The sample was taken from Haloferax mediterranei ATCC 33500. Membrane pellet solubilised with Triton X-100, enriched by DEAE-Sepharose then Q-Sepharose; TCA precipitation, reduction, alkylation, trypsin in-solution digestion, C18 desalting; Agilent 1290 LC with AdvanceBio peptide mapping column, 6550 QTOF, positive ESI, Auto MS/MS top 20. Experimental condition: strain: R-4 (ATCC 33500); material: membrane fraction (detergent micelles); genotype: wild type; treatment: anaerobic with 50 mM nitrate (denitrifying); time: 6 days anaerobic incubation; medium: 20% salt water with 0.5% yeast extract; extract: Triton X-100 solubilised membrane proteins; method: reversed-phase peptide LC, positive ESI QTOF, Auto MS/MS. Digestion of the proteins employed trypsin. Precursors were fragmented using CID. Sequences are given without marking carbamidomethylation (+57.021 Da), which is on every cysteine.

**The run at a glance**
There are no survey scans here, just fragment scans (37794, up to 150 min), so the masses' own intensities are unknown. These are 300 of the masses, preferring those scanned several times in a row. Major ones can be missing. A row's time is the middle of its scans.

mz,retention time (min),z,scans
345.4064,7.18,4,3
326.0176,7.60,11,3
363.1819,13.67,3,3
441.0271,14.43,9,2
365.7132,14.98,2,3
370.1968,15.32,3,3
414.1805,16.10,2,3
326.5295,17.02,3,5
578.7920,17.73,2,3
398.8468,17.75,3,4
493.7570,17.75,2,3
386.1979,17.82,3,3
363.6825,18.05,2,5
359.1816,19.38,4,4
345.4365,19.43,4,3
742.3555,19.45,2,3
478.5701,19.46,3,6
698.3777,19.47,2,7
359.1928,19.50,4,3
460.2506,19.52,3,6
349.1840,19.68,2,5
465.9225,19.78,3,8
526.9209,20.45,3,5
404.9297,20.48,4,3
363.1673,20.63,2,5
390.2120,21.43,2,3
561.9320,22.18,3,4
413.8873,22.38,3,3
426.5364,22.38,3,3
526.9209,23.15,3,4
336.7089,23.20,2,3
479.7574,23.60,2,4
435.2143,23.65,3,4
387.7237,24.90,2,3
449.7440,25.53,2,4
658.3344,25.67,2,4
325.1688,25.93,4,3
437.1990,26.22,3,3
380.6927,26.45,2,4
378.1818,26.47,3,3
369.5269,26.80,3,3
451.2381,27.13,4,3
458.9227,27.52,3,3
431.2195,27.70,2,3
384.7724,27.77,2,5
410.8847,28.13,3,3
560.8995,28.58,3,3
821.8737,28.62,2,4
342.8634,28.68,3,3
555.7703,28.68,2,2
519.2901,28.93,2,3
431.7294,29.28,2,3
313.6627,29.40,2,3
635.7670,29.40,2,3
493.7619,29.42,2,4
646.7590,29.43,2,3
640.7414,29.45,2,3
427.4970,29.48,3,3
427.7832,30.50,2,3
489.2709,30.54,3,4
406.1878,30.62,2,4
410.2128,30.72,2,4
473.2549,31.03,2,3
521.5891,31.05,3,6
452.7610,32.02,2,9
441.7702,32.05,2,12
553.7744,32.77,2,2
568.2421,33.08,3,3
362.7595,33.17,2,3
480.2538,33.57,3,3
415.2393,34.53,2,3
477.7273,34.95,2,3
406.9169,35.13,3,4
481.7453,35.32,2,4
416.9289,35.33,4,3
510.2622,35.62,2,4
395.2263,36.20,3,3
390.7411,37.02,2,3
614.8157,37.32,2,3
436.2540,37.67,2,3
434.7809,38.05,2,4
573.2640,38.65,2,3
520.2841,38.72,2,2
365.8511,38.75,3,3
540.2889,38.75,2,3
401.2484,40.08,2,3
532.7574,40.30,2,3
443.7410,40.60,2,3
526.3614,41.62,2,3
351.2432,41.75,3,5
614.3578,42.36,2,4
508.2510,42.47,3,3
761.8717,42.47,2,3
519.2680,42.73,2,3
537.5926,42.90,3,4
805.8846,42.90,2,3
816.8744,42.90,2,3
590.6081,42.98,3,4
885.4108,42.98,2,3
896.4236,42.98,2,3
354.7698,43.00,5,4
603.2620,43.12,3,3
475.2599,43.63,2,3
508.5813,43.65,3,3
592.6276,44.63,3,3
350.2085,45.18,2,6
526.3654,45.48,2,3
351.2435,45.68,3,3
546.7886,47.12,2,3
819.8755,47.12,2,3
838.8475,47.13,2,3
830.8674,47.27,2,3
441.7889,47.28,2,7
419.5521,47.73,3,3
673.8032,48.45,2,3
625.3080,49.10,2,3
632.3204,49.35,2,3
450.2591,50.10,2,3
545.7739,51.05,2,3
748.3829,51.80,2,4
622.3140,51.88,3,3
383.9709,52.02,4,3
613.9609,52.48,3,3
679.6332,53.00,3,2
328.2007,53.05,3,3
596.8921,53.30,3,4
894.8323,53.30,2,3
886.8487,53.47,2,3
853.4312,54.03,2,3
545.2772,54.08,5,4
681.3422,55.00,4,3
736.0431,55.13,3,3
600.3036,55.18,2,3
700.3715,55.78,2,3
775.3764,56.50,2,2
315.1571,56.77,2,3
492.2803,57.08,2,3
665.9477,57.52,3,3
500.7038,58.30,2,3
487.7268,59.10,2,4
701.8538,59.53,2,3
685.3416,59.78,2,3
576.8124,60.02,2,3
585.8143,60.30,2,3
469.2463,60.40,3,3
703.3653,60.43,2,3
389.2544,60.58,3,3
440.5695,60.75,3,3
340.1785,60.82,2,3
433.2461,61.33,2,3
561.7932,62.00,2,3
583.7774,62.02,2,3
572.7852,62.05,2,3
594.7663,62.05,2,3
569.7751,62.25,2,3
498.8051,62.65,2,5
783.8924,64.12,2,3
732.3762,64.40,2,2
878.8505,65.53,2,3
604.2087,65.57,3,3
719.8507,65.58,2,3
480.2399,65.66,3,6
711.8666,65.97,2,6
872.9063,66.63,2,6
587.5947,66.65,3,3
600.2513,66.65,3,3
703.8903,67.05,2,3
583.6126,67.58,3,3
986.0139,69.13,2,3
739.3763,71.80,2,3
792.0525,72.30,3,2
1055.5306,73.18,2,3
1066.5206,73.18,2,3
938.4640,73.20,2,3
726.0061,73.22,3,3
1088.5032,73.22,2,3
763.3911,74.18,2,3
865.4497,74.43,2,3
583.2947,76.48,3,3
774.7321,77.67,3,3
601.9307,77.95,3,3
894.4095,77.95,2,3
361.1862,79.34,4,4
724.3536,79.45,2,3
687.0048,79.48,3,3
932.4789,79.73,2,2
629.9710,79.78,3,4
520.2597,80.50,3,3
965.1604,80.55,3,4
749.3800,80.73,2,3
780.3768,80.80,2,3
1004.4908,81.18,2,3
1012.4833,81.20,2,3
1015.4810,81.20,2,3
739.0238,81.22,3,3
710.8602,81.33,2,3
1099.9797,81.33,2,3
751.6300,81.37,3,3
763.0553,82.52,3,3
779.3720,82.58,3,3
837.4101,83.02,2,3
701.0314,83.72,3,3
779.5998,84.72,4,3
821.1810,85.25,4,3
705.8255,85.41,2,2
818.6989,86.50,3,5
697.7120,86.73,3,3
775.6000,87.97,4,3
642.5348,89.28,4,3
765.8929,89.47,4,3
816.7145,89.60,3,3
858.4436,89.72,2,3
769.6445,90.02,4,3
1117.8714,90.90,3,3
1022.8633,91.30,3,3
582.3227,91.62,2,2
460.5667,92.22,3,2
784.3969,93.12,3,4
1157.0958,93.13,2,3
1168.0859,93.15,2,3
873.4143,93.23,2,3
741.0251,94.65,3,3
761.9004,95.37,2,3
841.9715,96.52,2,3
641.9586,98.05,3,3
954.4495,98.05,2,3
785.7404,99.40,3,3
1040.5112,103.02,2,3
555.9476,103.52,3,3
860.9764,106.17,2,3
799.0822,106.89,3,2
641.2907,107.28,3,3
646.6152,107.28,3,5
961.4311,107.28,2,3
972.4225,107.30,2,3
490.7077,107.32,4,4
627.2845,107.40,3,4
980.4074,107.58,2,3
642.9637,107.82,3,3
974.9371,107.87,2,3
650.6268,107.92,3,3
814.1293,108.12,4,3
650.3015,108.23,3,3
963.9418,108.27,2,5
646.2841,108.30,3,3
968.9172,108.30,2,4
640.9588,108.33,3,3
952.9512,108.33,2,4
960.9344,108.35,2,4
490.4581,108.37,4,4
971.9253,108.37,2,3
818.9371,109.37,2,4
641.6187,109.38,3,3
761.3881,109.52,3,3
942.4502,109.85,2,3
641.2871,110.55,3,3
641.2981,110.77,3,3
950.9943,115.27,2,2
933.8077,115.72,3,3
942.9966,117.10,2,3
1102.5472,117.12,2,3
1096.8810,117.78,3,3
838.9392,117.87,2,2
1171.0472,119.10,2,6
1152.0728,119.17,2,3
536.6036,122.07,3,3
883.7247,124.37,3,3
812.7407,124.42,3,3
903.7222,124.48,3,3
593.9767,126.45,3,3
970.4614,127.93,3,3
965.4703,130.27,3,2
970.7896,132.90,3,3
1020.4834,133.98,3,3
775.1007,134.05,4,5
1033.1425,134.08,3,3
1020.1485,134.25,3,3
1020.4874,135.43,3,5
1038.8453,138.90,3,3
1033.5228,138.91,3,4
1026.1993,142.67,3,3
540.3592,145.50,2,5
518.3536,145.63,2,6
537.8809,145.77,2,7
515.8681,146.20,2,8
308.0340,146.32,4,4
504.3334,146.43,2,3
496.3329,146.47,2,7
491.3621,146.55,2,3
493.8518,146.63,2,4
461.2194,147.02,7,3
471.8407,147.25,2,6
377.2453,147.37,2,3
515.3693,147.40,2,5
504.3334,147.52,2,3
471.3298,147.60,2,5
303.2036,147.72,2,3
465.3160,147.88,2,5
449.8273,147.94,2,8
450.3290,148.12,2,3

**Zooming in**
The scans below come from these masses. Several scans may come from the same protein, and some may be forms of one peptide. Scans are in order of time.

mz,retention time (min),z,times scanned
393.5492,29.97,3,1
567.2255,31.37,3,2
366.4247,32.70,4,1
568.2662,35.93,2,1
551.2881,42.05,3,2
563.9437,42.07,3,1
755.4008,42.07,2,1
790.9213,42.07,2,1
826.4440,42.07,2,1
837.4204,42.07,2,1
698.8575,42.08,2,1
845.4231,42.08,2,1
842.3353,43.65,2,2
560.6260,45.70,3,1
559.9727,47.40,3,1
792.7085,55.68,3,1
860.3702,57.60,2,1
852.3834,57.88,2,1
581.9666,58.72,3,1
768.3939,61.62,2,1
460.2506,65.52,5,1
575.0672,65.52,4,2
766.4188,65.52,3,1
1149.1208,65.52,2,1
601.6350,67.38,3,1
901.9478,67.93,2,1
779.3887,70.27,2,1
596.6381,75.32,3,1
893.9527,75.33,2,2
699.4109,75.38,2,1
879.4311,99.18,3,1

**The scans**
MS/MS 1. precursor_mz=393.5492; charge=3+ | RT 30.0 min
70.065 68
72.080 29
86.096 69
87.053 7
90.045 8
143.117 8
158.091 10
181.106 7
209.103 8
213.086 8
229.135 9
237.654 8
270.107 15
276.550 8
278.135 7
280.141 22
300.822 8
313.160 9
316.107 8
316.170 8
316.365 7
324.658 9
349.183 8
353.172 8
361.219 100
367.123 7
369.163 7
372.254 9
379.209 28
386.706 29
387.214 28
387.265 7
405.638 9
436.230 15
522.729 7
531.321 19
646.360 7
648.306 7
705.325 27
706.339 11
Proposed peptide: AHAVGPDGIVSR
Confidence: 0.99
Protein: HVO-0234-like beta-propeller domain-containing protein (HFX_0238, I3R169)
Fragment matches: 361.219 is y(3) | 237.654 is y(4)++ | 531.321 is y(5) | 646.360 is y(6) | 209.103 is b(2) | 280.141 is b(3) | 379.209 is b(4) | 436.230 is b(5) | 648.306 is b(7) | 324.658 is b(7)++ | 705.325 is b(8) | 353.172 is b(8)++ | 158.091 is y(1)-NH3 | 181.106 is a(2) | 213.086 is internal-PD | 270.107 is internal-GPD | 70.065 is imm(P) | 72.080 is imm(V) | 86.096 is imm(L/I)

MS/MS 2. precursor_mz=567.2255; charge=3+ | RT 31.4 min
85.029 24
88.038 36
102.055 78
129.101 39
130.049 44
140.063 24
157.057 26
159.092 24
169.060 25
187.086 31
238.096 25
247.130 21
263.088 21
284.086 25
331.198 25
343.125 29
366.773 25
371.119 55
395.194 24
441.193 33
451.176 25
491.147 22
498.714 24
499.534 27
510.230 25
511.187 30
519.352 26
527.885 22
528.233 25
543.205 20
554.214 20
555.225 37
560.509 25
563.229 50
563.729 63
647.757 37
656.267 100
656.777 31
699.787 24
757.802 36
Proposed peptide: EGDSWEDHAYDTM[Oxidation]K
Confidence: 0.99
Protein: succinate dehydrogenase (sdhA, I3R8D5)
Fragment matches: 395.194 is y(3) | 510.230 is y(4) | 441.193 is y(7)++ | 498.714 is y(8)++ | 563.229 is y(9)++ | 656.267 is y(10)++ | 699.787 is y(11)++ | 129.101 is y(1)-H2O | 331.198 is y(3)-CH4SO | 647.757 is y(10)-NH3++ | 169.060 is b(2)-H2O | 284.086 is b(3)-H2O | 371.119 is b(4)-H2O | 102.055 is a(1) | 159.092 is imm(W) | 563.729 is y(9)++ isotope

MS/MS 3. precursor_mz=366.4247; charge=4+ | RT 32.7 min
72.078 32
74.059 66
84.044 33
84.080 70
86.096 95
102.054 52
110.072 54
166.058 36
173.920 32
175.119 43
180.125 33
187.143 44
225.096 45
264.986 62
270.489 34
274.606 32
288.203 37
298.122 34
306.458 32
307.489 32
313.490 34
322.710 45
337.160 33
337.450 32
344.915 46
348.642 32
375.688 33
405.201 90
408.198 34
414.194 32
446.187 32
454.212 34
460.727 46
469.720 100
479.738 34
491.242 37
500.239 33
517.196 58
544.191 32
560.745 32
Proposed peptide: SHTGAAEGGINAALR plus a calcium ion in place of two protons (+37.947 Da), site not determined
Confidence: 0.90
Protein: succinate dehydrogenase (sdhA, I3R8D5)
Fragment matches: 175.119 is y(1) | 288.203 is y(2) | 180.125 is y(3)++ | 469.720 is y(9)++ | 225.096 is b(2) | 454.212 is b(5) | 517.196 is b(11)++ | 74.059 is imm(T) | 86.096 is imm(L/I) | 110.072 is imm(H)

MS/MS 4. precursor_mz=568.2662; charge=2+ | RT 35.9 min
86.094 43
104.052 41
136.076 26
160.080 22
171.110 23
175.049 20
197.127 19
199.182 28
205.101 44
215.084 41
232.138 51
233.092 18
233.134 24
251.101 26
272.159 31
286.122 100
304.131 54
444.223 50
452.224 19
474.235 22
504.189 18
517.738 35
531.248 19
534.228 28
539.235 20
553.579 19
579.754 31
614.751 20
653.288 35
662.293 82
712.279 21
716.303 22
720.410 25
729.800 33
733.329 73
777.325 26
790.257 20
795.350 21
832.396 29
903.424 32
Proposed peptide: MTAVASMPDGR
Confidence: 0.99
Protein: HVO-0234-like beta-propeller domain-containing protein (HFX_0238, I3R169)
Fragment matches: 232.138 is y(2) | 444.223 is y(4) | 662.293 is y(6) | 733.329 is y(7) | 832.396 is y(8) | 903.424 is y(9) | 452.224 is y(9)++ | 233.092 is b(2) | 304.131 is b(3) | 474.235 is b(5) | 716.303 is y(7)-NH3 | 215.084 is b(2)-H2O | 286.122 is b(3)-H2O | 205.101 is a(2) | 272.159 is internal-TAV | 104.052 is imm(M)

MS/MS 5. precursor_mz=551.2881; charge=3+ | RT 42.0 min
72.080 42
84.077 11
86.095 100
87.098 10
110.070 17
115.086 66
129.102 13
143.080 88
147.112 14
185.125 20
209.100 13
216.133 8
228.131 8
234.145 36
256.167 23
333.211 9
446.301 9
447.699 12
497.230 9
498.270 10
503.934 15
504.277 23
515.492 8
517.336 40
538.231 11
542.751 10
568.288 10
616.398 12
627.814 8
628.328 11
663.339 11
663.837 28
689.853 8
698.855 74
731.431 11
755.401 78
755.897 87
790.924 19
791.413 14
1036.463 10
Proposed peptide: AAIAAHEEGADVAIVSK
Confidence: 0.90
Protein: succinate dehydrogenase (sdhA, I3R8D5)
Fragment matches: 147.112 is y(1) | 234.145 is y(2) | 333.211 is y(3) | 446.301 is y(4) | 517.336 is y(5) | 616.398 is y(6) | 731.431 is y(7) | 627.814 is y(12)++ | 663.339 is y(13)++ | 698.855 is y(14)++ | 755.401 is y(15)++ | 503.934 is y(15)+++ | 790.924 is y(16)++ | 143.080 is b(2) | 256.167 is b(3) | 1036.463 is b(11) | 129.102 is y(1)-H2O | 216.133 is y(2)-H2O | 689.853 is y(14)-H2O++ | 115.086 is a(2) | 72.080 is imm(V) | 86.095 is imm(L/I) | 110.070 is imm(H) | 87.098 is imm(L/I) isotope | 755.897 is y(15)++ isotope

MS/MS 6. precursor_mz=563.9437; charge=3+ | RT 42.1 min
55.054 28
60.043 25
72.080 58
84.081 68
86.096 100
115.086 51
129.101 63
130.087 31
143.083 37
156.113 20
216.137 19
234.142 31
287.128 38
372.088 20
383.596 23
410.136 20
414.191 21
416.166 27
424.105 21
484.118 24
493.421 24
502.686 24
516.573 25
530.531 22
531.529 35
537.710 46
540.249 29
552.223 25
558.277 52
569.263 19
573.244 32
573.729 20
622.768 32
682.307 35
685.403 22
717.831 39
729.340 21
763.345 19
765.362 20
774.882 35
Proposed peptide: no reliable match

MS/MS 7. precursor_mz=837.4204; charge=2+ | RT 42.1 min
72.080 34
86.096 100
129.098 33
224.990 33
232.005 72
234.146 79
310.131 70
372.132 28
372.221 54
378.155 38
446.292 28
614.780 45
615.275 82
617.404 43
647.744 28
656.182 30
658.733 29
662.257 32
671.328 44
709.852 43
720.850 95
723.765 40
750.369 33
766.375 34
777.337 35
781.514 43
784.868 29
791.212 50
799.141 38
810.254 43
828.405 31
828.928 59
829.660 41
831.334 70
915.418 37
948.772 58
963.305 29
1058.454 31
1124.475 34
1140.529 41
Proposed peptide: unidentified

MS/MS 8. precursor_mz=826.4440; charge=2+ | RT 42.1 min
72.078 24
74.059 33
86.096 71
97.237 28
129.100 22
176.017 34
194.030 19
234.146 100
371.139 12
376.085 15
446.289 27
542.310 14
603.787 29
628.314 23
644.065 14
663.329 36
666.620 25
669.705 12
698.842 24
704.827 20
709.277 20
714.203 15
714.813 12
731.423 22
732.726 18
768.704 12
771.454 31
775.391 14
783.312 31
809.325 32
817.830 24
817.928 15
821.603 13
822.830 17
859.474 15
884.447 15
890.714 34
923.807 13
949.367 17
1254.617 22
Same neutral mass as scan 5, in a different charge state and at about the same time. Shared peaks include scan 5's y(2), y(7), y(13)++ and y(14)++.
Proposed peptide: AAIAAHEEGADVAIVSK
Confidence: 0.90
Protein: succinate dehydrogenase (sdhA, I3R8D5)
Fragment matches: 234.146 is y(2) | 446.289 is y(4) | 731.423 is y(7) | 859.474 is y(9) | 1254.617 is y(12) | 663.329 is y(13)++ | 698.842 is y(14)++ | 603.787 is b(13)++ | 129.100 is y(1)-H2O | 817.928 is prec-NH3++ | 72.078 is imm(V) | 86.096 is imm(L/I)

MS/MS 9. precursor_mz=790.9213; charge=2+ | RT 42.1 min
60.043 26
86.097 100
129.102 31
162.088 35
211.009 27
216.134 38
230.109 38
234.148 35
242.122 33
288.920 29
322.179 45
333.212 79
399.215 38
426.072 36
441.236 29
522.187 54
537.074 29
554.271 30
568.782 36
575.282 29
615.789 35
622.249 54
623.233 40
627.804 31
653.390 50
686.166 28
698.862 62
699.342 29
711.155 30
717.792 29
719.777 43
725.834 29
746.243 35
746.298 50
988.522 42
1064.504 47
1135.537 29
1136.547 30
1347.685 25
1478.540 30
Compared with scan 5, this peptide measures about 71.01 Da lighter. The peaks in common include that scan's y(2), y(3) and y(14)++.
Proposed peptide: AIAAHEEGADVAIVSK
Confidence: 0.80
Also possible: another sequence or form 0.20
Protein: succinate dehydrogenase (sdhA, I3R8D5), if the peptide is right
Fragment matches: 234.148 is y(2) | 333.212 is y(3) | 988.522 is y(10) | 698.862 is y(14)++ | 1064.504 is b(11) | 1135.537 is b(12) | 1347.685 is b(14) | 129.102 is y(1)-H2O | 216.134 is y(2)-H2O | 575.282 is b(6)-H2O | 86.097 is imm(L/I) | 1136.547 is b(12) isotope

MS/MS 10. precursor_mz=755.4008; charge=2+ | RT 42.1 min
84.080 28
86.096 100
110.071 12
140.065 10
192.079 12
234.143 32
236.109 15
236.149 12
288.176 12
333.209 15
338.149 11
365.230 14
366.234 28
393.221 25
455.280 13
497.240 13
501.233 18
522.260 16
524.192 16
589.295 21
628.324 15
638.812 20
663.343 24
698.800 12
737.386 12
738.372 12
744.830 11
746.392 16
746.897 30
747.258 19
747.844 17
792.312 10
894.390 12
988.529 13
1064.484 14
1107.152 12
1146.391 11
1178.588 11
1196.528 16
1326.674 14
Relative to scan 5, the neutral mass is about 142.06 Da lighter. The peaks in common include that scan's y(2), y(3) and y(13)++. Shifted by that mass: scan 5's b(11) to 894.390 (b(9) here).
Proposed peptide: IAAHEEGADVAIVSK
Confidence: 0.99
Protein: succinate dehydrogenase (sdhA, I3R8D5)
Fragment matches: 234.143 is y(2) | 333.209 is y(3) | 988.529 is y(10) | 663.343 is y(13)++ | 393.221 is b(4) | 522.260 is b(5) | 894.390 is b(9) | 497.240 is b(10)++ | 1064.484 is b(11) | 589.295 is b(12)++ | 746.392 is prec-H2O++ | 746.897 is prec-NH3++ | 84.080 is imm(K-NH3) | 86.096 is imm(L/I) | 110.071 is imm(H)

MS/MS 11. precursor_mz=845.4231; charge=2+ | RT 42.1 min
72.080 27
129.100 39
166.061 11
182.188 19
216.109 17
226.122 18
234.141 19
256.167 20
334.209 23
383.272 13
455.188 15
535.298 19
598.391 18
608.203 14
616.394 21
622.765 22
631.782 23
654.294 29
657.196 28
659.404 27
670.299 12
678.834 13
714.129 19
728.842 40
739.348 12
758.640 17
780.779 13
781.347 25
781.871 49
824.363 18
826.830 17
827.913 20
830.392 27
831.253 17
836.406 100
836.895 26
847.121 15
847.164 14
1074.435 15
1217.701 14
Proposed peptide: no reliable match

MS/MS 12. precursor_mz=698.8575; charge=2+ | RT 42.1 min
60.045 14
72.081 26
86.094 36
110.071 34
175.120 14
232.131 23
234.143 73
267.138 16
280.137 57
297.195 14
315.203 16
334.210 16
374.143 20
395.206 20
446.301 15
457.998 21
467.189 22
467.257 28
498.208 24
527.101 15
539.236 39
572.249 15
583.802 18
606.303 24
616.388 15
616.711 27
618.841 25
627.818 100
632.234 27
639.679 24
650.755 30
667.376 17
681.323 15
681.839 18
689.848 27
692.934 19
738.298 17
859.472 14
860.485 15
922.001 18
Proposed peptide: AAHEEGADVAIVSK
Confidence: 0.40
Also possible: another sequence or form 0.60
Protein: succinate dehydrogenase (sdhA, I3R8D5), if the peptide is right
Fragment matches: 234.143 is y(2) | 446.301 is y(4) | 616.388 is y(6) | 859.472 is y(9) | 627.818 is y(12)++ | 280.137 is b(3) | 315.203 is y(3)-H2O | 689.848 is prec-H2O++ | 60.045 is imm(S) | 72.081 is imm(V) | 86.094 is imm(L/I) | 110.071 is imm(H)

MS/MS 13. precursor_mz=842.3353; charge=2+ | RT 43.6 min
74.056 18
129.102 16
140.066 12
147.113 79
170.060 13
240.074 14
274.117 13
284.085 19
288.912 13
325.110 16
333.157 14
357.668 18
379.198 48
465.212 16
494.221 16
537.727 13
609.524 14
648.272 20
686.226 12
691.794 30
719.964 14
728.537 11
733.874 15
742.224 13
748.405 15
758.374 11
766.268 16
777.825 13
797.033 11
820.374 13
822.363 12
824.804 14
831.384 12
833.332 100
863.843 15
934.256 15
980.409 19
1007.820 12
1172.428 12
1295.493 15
Against scan 2, the neutral mass is about 16.00 Da lighter. Moved by the same mass, divided by the ion's charge: that scan's y(3) to 379.198, y(4) to 494.221, y(10)++ to 648.272, y(11)++ to 691.794.
Proposed peptide: EGDSWEDHAYDTMK
Confidence: 0.99
Protein: succinate dehydrogenase (sdhA, I3R8D5)
Fragment matches: 147.113 is y(1) | 379.198 is y(3) | 494.221 is y(4) | 980.409 is y(8) | 648.272 is y(10)++ | 691.794 is y(11)++ | 777.825 is y(13)++ | 129.102 is y(1)-H2O | 284.085 is b(3)-H2O | 1172.428 is b(10)-H2O | 833.332 is prec-H2O++ | 274.117 is internal-SW

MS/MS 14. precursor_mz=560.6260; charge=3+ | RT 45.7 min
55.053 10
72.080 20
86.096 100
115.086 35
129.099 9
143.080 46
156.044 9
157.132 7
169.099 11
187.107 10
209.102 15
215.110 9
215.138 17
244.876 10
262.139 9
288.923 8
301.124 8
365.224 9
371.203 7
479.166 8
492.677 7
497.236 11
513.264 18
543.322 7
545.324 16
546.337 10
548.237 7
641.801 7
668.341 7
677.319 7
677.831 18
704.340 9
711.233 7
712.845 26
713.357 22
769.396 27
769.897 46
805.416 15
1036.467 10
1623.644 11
Proposed peptide: AAIAAHEEGADVAIVS[Formyl]K
Confidence: 0.40
Also possible: another sequence or form 0.60
Protein: succinate dehydrogenase (sdhA, I3R8D5), if the peptide is right
Fragment matches: 262.139 is y(2) | 545.324 is y(5) | 641.801 is y(12)++ | 677.319 is y(13)++ | 712.845 is y(14)++ | 769.396 is y(15)++ | 513.264 is y(15)+++ | 143.080 is b(2) | 1036.467 is b(11) | 371.203 is y(7)-H2O++ | 704.340 is y(14)-NH3++ | 115.086 is a(2) | 209.102 is internal-AH | 72.080 is imm(V) | 86.096 is imm(L/I) | 769.897 is y(15)++ isotope

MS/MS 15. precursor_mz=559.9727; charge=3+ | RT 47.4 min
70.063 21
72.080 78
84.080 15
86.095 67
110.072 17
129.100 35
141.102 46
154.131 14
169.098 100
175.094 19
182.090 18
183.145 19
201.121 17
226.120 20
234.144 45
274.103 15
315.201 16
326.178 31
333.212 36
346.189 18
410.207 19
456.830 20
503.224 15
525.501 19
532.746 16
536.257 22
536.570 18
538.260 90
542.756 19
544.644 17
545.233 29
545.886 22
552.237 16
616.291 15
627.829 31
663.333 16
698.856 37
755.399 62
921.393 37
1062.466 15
Relative to scan 8, the neutral mass is about 26.02 Da heavier. The peaks in common include scan 8's y(2), y(13)++ and y(14)++.
Proposed peptide: [Delta:H(2)C(2)]-AAIAAHEEGADVAIVSK
Confidence: 0.70
Also possible: another sequence or form 0.30
Protein: succinate dehydrogenase (sdhA, I3R8D5), if the peptide is right
Fragment matches: 234.144 is y(2) | 333.212 is y(3) | 627.829 is y(12)++ | 663.333 is y(13)++ | 698.856 is y(14)++ | 755.399 is y(15)++ | 169.098 is b(2) | 410.207 is b(8)++ | 1062.466 is b(11) | 129.100 is y(1)-H2O | 315.201 is y(3)-H2O | 141.102 is a(2) | 72.080 is imm(V) | 84.080 is imm(K-NH3) | 86.095 is imm(L/I) | 110.072 is imm(H)

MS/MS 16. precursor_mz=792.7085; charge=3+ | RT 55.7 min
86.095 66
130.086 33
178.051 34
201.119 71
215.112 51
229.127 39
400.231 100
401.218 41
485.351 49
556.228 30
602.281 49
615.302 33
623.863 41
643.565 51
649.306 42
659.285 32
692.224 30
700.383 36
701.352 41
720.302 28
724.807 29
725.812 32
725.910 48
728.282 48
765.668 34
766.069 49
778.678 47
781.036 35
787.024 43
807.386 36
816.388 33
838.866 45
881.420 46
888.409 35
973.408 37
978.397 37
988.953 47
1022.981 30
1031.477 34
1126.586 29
Proposed peptide: ISDEGLTHVGLDDAHDVSDPAGR
Confidence: 0.60
Also possible: another sequence or form 0.40
Protein: HVO-0234-like beta-propeller domain-containing protein (HFX_0238, I3R169), if the peptide is right
Fragment matches: 400.231 is y(4) | 602.281 is y(6) | 701.352 is y(7) | 816.388 is y(8) | 881.420 is y(17)++ | 615.302 is b(6) | 988.953 is b(19)++ | 215.112 is y(2)-NH3 | 787.024 is prec-NH3+++ | 86.095 is imm(L/I)

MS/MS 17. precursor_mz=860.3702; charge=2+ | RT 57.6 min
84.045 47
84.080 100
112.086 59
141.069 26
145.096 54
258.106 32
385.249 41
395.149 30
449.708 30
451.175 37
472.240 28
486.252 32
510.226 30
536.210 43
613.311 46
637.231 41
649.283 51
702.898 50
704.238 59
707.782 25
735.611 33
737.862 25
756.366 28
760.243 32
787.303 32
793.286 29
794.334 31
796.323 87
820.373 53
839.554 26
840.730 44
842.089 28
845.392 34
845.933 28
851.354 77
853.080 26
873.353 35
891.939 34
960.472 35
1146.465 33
Proposed peptide: unknown

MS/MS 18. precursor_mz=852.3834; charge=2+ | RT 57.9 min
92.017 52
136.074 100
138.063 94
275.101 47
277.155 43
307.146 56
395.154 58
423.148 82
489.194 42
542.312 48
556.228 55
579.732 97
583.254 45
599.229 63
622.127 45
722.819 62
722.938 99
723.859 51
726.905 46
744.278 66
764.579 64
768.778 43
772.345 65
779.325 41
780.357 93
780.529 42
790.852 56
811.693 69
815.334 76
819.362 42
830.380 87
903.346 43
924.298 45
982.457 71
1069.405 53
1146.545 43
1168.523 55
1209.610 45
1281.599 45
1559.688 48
Proposed peptide: GSDYLADAPAAETLCK with a sodium ion in place of a proton (+21.982 Da); the site is not settled
Confidence: 0.40
Also possible: another sequence or form 0.60
Protein: succinate dehydrogenase (sdhA, I3R8D5), if the peptide is right
Fragment matches: 307.146 is y(2) | 982.457 is y(9) | 1168.523 is y(11) | 1281.599 is y(12) | 1559.688 is y(14) | 780.357 is y(14)++ | 423.148 is b(4) | 395.154 is a(4) | 136.074 is imm(Y)

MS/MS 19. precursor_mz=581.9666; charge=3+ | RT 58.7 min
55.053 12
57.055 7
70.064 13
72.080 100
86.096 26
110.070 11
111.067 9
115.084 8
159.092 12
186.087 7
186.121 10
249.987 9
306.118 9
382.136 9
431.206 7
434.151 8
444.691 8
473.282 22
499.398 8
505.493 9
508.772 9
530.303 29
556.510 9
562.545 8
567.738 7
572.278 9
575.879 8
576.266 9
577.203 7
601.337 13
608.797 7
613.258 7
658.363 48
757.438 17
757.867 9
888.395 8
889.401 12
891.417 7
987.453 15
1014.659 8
Proposed peptide: MYEHDVIVVGAGGAGLR
Confidence: 0.90
Protein: succinate dehydrogenase (sdhA, I3R8D5)
Fragment matches: 473.282 is y(5) | 530.303 is y(6) | 601.337 is y(7) | 658.363 is y(8) | 757.438 is y(9) | 888.395 is b(7) | 444.691 is b(7)++ | 987.453 is b(8) | 572.278 is b(10)++ | 186.087 is internal-GAG | 382.136 is internal-EHD | 72.080 is imm(V) | 86.096 is imm(L/I) | 110.070 is imm(H)

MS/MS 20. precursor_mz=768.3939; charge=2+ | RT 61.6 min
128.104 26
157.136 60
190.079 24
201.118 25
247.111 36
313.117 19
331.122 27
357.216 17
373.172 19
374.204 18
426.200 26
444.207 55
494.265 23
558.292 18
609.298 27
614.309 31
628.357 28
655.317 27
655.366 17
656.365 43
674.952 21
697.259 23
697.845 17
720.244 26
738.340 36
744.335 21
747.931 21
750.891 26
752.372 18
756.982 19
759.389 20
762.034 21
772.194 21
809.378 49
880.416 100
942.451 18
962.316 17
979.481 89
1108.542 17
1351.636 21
Proposed peptide: ALDGSLVAAEDGVYR
Confidence: 0.99
Protein: HVO-0234-like beta-propeller domain-containing protein (HFX_0238, I3R169)
Fragment matches: 494.265 is y(4) | 609.298 is y(5) | 738.340 is y(6) | 809.378 is y(7) | 880.416 is y(8) | 979.481 is y(9) | 1351.636 is y(13) | 444.207 is b(5) | 656.365 is b(7) | 426.200 is b(5)-H2O | 157.136 is a(2) | 759.389 is prec-H2O++ | 373.172 is internal-LDGS

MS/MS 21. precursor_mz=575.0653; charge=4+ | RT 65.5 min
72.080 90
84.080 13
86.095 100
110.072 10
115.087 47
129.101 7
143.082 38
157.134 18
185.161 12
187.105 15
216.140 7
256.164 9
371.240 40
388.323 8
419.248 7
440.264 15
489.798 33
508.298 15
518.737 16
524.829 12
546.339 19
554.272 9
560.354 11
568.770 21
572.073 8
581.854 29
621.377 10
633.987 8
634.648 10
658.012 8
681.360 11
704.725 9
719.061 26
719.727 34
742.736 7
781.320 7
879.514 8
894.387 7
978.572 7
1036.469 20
Compared with scan 5, this peptide measures about 645.39 Da heavier. The peaks in common include that scan's b(2), b(3) and b(11). Shifted by that mass, divided by the ion's charge: that scan's y(15)+++ to 719.061 (y(20)+++ here).
Proposed peptide: AAIAAHEEGADVAIVSK[Carbamyl]LHPVR
Confidence: 0.85
Also possible: another sequence or form 0.15
Protein: succinate dehydrogenase (sdhA, I3R8D5)
Fragment matches: 371.240 is y(3) | 508.298 is y(4) | 621.377 is y(5) | 879.514 is y(7) | 440.264 is y(7)++ | 978.572 is y(8) | 489.798 is y(8)++ | 546.339 is y(9)++ | 581.854 is y(10)++ | 681.360 is y(19)+++ | 719.061 is y(20)+++ | 742.736 is y(21)+++ | 143.082 is b(2) | 256.164 is b(3) | 1036.469 is b(11) | 518.737 is b(11)++ | 115.087 is a(2) | 187.105 is internal-VS | 72.080 is imm(V) | 86.095 is imm(L/I) | 110.072 is imm(H)

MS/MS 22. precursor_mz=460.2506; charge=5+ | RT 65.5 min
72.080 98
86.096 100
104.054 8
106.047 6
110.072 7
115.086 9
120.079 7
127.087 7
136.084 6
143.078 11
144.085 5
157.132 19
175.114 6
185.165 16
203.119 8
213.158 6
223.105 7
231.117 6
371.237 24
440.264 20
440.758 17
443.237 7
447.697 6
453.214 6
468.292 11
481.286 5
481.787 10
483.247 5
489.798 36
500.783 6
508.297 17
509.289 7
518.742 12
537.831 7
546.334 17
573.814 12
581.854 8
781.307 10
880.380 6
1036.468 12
Proposed peptide: AAIAAHEEGADVAIVSK[Carbamyl]LHPVR
Confidence: 0.35
Also possible: another sequence or form 0.65
Protein: succinate dehydrogenase (sdhA, I3R8D5), if the peptide is right
Fragment matches: 371.237 is y(3) | 508.297 is y(4) | 440.264 is y(7)++ | 489.798 is y(8)++ | 546.334 is y(9)++ | 581.854 is y(10)++ | 1036.468 is b(11) | 518.742 is b(11)++ | 481.286 is y(8)-NH3++ | 537.831 is y(9)-NH3++ | 115.086 is a(2) | 185.165 is internal-IV-CO | 213.158 is internal-IV | 72.080 is imm(V) | 86.096 is imm(L/I) | 110.072 is imm(H)

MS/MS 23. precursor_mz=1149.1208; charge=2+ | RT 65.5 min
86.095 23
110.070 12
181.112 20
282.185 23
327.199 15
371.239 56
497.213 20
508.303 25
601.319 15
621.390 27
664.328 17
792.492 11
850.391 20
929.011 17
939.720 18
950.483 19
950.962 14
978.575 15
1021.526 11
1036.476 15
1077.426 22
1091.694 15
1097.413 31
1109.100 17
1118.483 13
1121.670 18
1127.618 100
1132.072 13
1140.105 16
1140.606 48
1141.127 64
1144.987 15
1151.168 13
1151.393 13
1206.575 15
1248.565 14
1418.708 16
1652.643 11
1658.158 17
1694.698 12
Same neutral mass as scan 21, at another charge and at about the same time. Shared peaks include scan 21's b(11), y(3), y(4), y(5) and y(8).
Proposed peptide: AAIAAHEEGADVAIVSK[Carbamyl]LHPVR
Confidence: 0.80
Also possible: another sequence or form 0.20
Protein: succinate dehydrogenase (sdhA, I3R8D5), if the peptide is right
Fragment matches: 371.239 is y(3) | 508.303 is y(4) | 621.390 is y(5) | 792.492 is y(6) | 978.575 is y(8) | 1021.526 is y(19)++ | 327.199 is b(4) | 850.391 is b(9) | 1036.476 is b(11) | 1206.575 is b(13) | 1418.708 is b(15) | 1140.105 is prec-H2O++ | 1140.606 is prec-NH3++ | 86.095 is imm(L/I) | 110.070 is imm(H)

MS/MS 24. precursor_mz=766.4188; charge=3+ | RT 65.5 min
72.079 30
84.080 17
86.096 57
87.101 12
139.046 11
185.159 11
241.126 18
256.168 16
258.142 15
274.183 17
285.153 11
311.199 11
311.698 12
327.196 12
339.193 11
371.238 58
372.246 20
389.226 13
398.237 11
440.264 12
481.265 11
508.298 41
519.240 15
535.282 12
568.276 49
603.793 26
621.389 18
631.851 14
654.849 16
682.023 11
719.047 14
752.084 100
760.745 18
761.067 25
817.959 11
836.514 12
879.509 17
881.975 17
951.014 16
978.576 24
Same neutral mass as scan 21, in a different charge state and at about the same time. Recurring here: that scan's b(3), y(3), y(4), y(5), y(7), y(7)++ and y(8).
Proposed peptide: AAIAAHEEGADVAIVSK[Carbamyl]LHPVR
Confidence: 0.90
Protein: succinate dehydrogenase (sdhA, I3R8D5)
Fragment matches: 274.183 is y(2) | 371.238 is y(3) | 508.298 is y(4) | 621.389 is y(5) | 311.199 is y(5)++ | 879.509 is y(7) | 440.264 is y(7)++ | 978.576 is y(8) | 881.975 is y(16)++ | 256.168 is b(3) | 327.196 is b(4) | 398.237 is b(5) | 568.276 is b(12)++ | 603.793 is b(13)++ | 760.745 is prec-NH3+++ | 72.079 is imm(V) | 86.096 is imm(L/I)

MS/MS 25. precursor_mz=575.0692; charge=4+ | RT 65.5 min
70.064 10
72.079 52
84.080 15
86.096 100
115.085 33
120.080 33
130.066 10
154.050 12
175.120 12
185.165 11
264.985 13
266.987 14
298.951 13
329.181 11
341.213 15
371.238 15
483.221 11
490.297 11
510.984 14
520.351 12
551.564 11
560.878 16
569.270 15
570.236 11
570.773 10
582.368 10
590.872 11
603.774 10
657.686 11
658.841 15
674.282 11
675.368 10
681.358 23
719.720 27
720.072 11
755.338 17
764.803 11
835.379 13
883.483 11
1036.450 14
Proposed peptide: no confident match

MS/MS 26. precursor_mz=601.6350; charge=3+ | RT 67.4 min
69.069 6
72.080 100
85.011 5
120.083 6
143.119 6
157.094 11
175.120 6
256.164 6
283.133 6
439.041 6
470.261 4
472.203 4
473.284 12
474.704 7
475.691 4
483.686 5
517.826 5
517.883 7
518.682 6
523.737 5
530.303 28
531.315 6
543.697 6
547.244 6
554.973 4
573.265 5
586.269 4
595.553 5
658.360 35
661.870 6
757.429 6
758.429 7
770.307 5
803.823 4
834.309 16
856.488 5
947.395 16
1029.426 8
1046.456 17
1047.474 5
Proposed peptide: [Carbamyl]-M[Oxidation]YEHDVIVVGAGGAGLR
Confidence: 0.25
Also possible: another sequence or form 0.75
Protein: succinate dehydrogenase (sdhA, I3R8D5), if the peptide is right
Fragment matches: 175.120 is y(1) | 473.284 is y(5) | 530.303 is y(6) | 658.360 is y(8) | 757.429 is y(9) | 856.488 is y(10) | 834.309 is b(6) | 947.395 is b(7) | 1046.456 is b(8) | 523.737 is b(8)++ | 573.265 is b(9)++ | 770.307 is b(6)-CH4SO | 256.164 is internal-VVG | 72.080 is imm(V)

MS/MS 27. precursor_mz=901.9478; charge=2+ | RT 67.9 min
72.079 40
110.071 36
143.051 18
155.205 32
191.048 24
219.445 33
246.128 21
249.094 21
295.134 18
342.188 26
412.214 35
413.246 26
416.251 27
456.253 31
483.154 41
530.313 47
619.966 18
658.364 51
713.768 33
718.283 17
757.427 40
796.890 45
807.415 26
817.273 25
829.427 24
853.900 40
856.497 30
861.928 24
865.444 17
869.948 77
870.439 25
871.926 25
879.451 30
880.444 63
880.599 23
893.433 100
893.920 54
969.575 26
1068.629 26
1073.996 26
Proposed peptide: [Carbamyl]-M[Oxidation]YEHDVIVVGAGGAGLR
Confidence: 0.40
Also possible: another sequence or form 0.60
Protein: succinate dehydrogenase (sdhA, I3R8D5), if the peptide is right
Fragment matches: 530.313 is y(6) | 658.364 is y(8) | 757.427 is y(9) | 856.497 is y(10) | 969.575 is y(11) | 191.048 is b(1) | 483.154 is b(3) | 456.253 is y(5)-NH3 | 869.948 is prec-CH4SO++ | 893.433 is prec-NH3++ | 72.079 is imm(V) | 110.071 is imm(H)

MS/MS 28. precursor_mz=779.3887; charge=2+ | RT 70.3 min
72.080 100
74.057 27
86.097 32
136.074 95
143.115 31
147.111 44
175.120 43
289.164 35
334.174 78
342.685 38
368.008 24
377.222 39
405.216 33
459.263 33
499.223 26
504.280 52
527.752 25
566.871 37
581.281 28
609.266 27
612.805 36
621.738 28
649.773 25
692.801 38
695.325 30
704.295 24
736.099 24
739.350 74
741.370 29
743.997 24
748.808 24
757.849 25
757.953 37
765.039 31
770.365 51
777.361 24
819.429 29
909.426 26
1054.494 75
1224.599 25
Proposed peptide: AVYAVTDVGTFCVR
Confidence: 0.90
Protein: HVO-0234-like beta-propeller domain-containing protein (HFX_0238, I3R169)
Fragment matches: 175.120 is y(1) | 581.281 is y(4) | 739.350 is y(6) | 1054.494 is y(9) | 527.752 is y(9)++ | 1224.599 is y(11) | 612.805 is y(11)++ | 334.174 is b(3) | 405.216 is b(4) | 504.280 is b(5) | 819.429 is b(8) | 143.115 is a(2) | 72.080 is imm(V) | 136.074 is imm(Y)

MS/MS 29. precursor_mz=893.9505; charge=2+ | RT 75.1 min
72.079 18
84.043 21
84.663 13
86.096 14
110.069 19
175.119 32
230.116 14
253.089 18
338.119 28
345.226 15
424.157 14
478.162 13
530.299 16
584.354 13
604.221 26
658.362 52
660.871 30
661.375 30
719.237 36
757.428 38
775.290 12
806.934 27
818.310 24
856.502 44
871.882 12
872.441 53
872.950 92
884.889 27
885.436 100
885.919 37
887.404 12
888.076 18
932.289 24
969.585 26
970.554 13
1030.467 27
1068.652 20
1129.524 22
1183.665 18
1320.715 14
Compared with scan 19, the neutral mass is about 43.01 Da heavier. The peaks in common include that scan's y(6), y(8) and y(9). Shifted by that mass: that scan's b(8) to 1030.467.
Proposed peptide: [Carbamyl]-MYEHDVIVVGAGGAGLR
Confidence: 0.85
Also possible: another sequence or form 0.15
Protein: succinate dehydrogenase (sdhA, I3R8D5)
Fragment matches: 175.119 is y(1) | 345.226 is y(3) | 530.299 is y(6) | 658.362 is y(8) | 757.428 is y(9) | 856.502 is y(10) | 969.585 is y(11) | 1068.652 is y(12) | 1183.665 is y(13) | 1320.715 is y(14) | 660.871 is y(14)++ | 806.934 is y(16)++ | 338.119 is b(2) | 604.221 is b(4) | 719.237 is b(5) | 818.310 is b(6) | 1030.467 is b(8) | 1129.524 is b(9) | 885.436 is prec-NH3++ | 72.079 is imm(V) | 84.043 is imm(E-H2O) | 86.096 is imm(L/I) | 110.069 is imm(H) | 661.375 is y(14)++ isotope

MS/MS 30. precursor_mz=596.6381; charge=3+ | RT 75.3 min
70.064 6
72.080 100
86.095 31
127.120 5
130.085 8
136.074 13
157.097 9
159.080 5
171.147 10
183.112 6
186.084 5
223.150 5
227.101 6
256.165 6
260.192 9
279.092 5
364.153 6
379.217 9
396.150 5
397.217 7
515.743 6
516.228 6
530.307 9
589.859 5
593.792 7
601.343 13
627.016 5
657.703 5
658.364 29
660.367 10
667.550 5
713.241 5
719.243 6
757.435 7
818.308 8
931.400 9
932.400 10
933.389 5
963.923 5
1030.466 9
Proposed peptide: [Formyl]-M[Oxidation]YEHDVIVVGAGGAGLR
Confidence: 0.30
Also possible: another sequence or form 0.70
Protein: succinate dehydrogenase (sdhA, I3R8D5), if the peptide is right
Fragment matches: 530.307 is y(6) | 601.343 is y(7) | 658.364 is y(8) | 757.435 is y(9) | 379.217 is y(9)++ | 516.228 is b(8)++ | 157.097 is internal-VG | 256.165 is internal-VVG | 72.080 is imm(V) | 86.095 is imm(L/I) | 136.074 is imm(Y)

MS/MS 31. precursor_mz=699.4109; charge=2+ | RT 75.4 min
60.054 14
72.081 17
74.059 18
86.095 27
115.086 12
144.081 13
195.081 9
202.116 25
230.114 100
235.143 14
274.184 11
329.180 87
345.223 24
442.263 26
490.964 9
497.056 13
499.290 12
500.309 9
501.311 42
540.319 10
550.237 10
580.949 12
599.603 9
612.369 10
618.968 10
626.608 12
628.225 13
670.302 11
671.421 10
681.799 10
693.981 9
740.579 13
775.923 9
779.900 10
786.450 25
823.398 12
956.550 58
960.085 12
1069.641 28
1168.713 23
Proposed peptide: TQVLGLDAVGVAVR
Confidence: 0.99
Protein: HVO-0234-like beta-propeller domain-containing protein (HFX_0238, I3R169)
Fragment matches: 274.184 is y(2) | 345.223 is y(3) | 501.311 is y(5) | 671.421 is y(7) | 786.450 is y(8) | 956.550 is y(10) | 1069.641 is y(11) | 1168.713 is y(12) | 230.114 is b(2) | 329.180 is b(3) | 442.263 is b(4) | 499.290 is b(5) | 612.369 is b(6) | 74.059 is a(1) | 202.116 is a(2) | 72.081 is imm(V) | 86.095 is imm(L/I)

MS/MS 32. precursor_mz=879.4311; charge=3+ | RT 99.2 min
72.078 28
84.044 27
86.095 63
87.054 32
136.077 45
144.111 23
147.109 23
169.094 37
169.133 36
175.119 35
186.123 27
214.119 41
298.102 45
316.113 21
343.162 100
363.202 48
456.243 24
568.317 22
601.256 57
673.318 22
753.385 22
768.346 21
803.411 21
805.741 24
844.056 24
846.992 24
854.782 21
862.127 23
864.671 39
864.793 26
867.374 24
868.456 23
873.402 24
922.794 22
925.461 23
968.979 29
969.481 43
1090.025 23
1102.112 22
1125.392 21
Proposed peptide: EGEVWVSDPIPMDETVVALAHDAR
Confidence: 0.55
Also possible: another sequence or form 0.45
Protein: HVO-0234-like beta-propeller domain-containing protein (HFX_0238, I3R169), if the peptide is right
Fragment matches: 175.119 is y(1) | 753.385 is y(7) | 925.461 is y(17)++ | 968.979 is y(18)++ | 316.113 is b(3) | 601.256 is b(5) | 298.102 is b(3)-H2O | 72.078 is imm(V) | 84.044 is imm(E-H2O) | 86.095 is imm(L/I) | 969.481 is y(18)++ isotope

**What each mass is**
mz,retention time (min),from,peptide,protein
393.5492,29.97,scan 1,AHAVGPDGIVSR,HVO-0234-like beta-propeller domain-containing protein (I3R169)
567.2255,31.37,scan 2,EGDSWEDHAYDTM[Oxidation]K,sdhA
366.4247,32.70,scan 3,"SHTGAAEGGINAALR plus a calcium ion in place of two protons (+37.947 Da), site not determined",sdhA
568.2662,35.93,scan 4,MTAVASMPDGR,HVO-0234-like beta-propeller domain-containing protein (I3R169)
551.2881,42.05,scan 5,AAIAAHEEGADVAIVSK,sdhA
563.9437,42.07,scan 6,unlabelled,-
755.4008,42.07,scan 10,IAAHEEGADVAIVSK,sdhA
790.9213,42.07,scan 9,AIAAHEEGADVAIVSK (uncertain),"sdhA, if the peptide is right"
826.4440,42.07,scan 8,AAIAAHEEGADVAIVSK,sdhA
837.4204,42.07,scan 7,unlabelled,-
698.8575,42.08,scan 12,AAHEEGADVAIVSK (only a guess),"sdhA, if the peptide is right"
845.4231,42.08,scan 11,unlabelled,-
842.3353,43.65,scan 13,EGDSWEDHAYDTMK,sdhA
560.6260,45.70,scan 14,AAIAAHEEGADVAIVS[Formyl]K (only a guess),"sdhA, if the peptide is right"
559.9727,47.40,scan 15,[Delta:H(2)C(2)]-AAIAAHEEGADVAIVSK (uncertain),"sdhA, if the peptide is right"
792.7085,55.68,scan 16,ISDEGLTHVGLDDAHDVSDPAGR (uncertain),"HVO-0234-like beta-propeller domain-containing protein (I3R169), if the peptide is right"
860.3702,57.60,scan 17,unlabelled,-
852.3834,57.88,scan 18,GSDYLADAPAAETLCK + a sodium ion in place of a proton (+21.982 Da) (site open) (only a guess),"sdhA, if the peptide is right"
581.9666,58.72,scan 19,MYEHDVIVVGAGGAGLR,sdhA
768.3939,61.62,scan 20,ALDGSLVAAEDGVYR,HVO-0234-like beta-propeller domain-containing protein (I3R169)
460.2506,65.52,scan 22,AAIAAHEEGADVAIVSK[Carbamyl]LHPVR (only a guess),"sdhA, if the peptide is right"
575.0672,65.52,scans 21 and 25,AAIAAHEEGADVAIVSK[Carbamyl]LHPVR,sdhA
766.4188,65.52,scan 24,AAIAAHEEGADVAIVSK[Carbamyl]LHPVR,sdhA
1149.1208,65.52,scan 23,AAIAAHEEGADVAIVSK[Carbamyl]LHPVR (uncertain),"sdhA, if the peptide is right"
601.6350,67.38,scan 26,[Carbamyl]-M[Oxidation]YEHDVIVVGAGGAGLR (only a guess),"sdhA, if the peptide is right"
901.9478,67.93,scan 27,[Carbamyl]-M[Oxidation]YEHDVIVVGAGGAGLR (only a guess),"sdhA, if the peptide is right"
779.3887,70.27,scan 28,AVYAVTDVGTFCVR,HVO-0234-like beta-propeller domain-containing protein (I3R169)
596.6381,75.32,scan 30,[Formyl]-M[Oxidation]YEHDVIVVGAGGAGLR (only a guess),"sdhA, if the peptide is right"
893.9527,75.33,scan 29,[Carbamyl]-MYEHDVIVVGAGGAGLR,sdhA
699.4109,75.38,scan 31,TQVLGLDAVGVAVR,HVO-0234-like beta-propeller domain-containing protein (I3R169)
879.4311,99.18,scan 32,EGEVWVSDPIPMDETVVALAHDAR (uncertain),"HVO-0234-like beta-propeller domain-containing protein (I3R169), if the peptide is right"

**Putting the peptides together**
- Scans 1, 4, 20, 28 and 31: 5 peptides of HVO-0234-like beta-propeller domain-containing protein (HFX_0238, I3R169). These scans cover residues 124-138, 192-214, 239-252 and 260-273 of its 273 residues. Scans 16 and 32 may belong here too.
- Scans 2, 3, 5, 8, 10, 13, 19, 21, 24 and 29: 6 peptides of succinate dehydrogenase (sdhA, I3R8D5). These scans cover residues 1-68 of its 615 residues. Scans 9, 12, 14, 15, 18, 22, 23, 26, 27 and 30 may belong here too.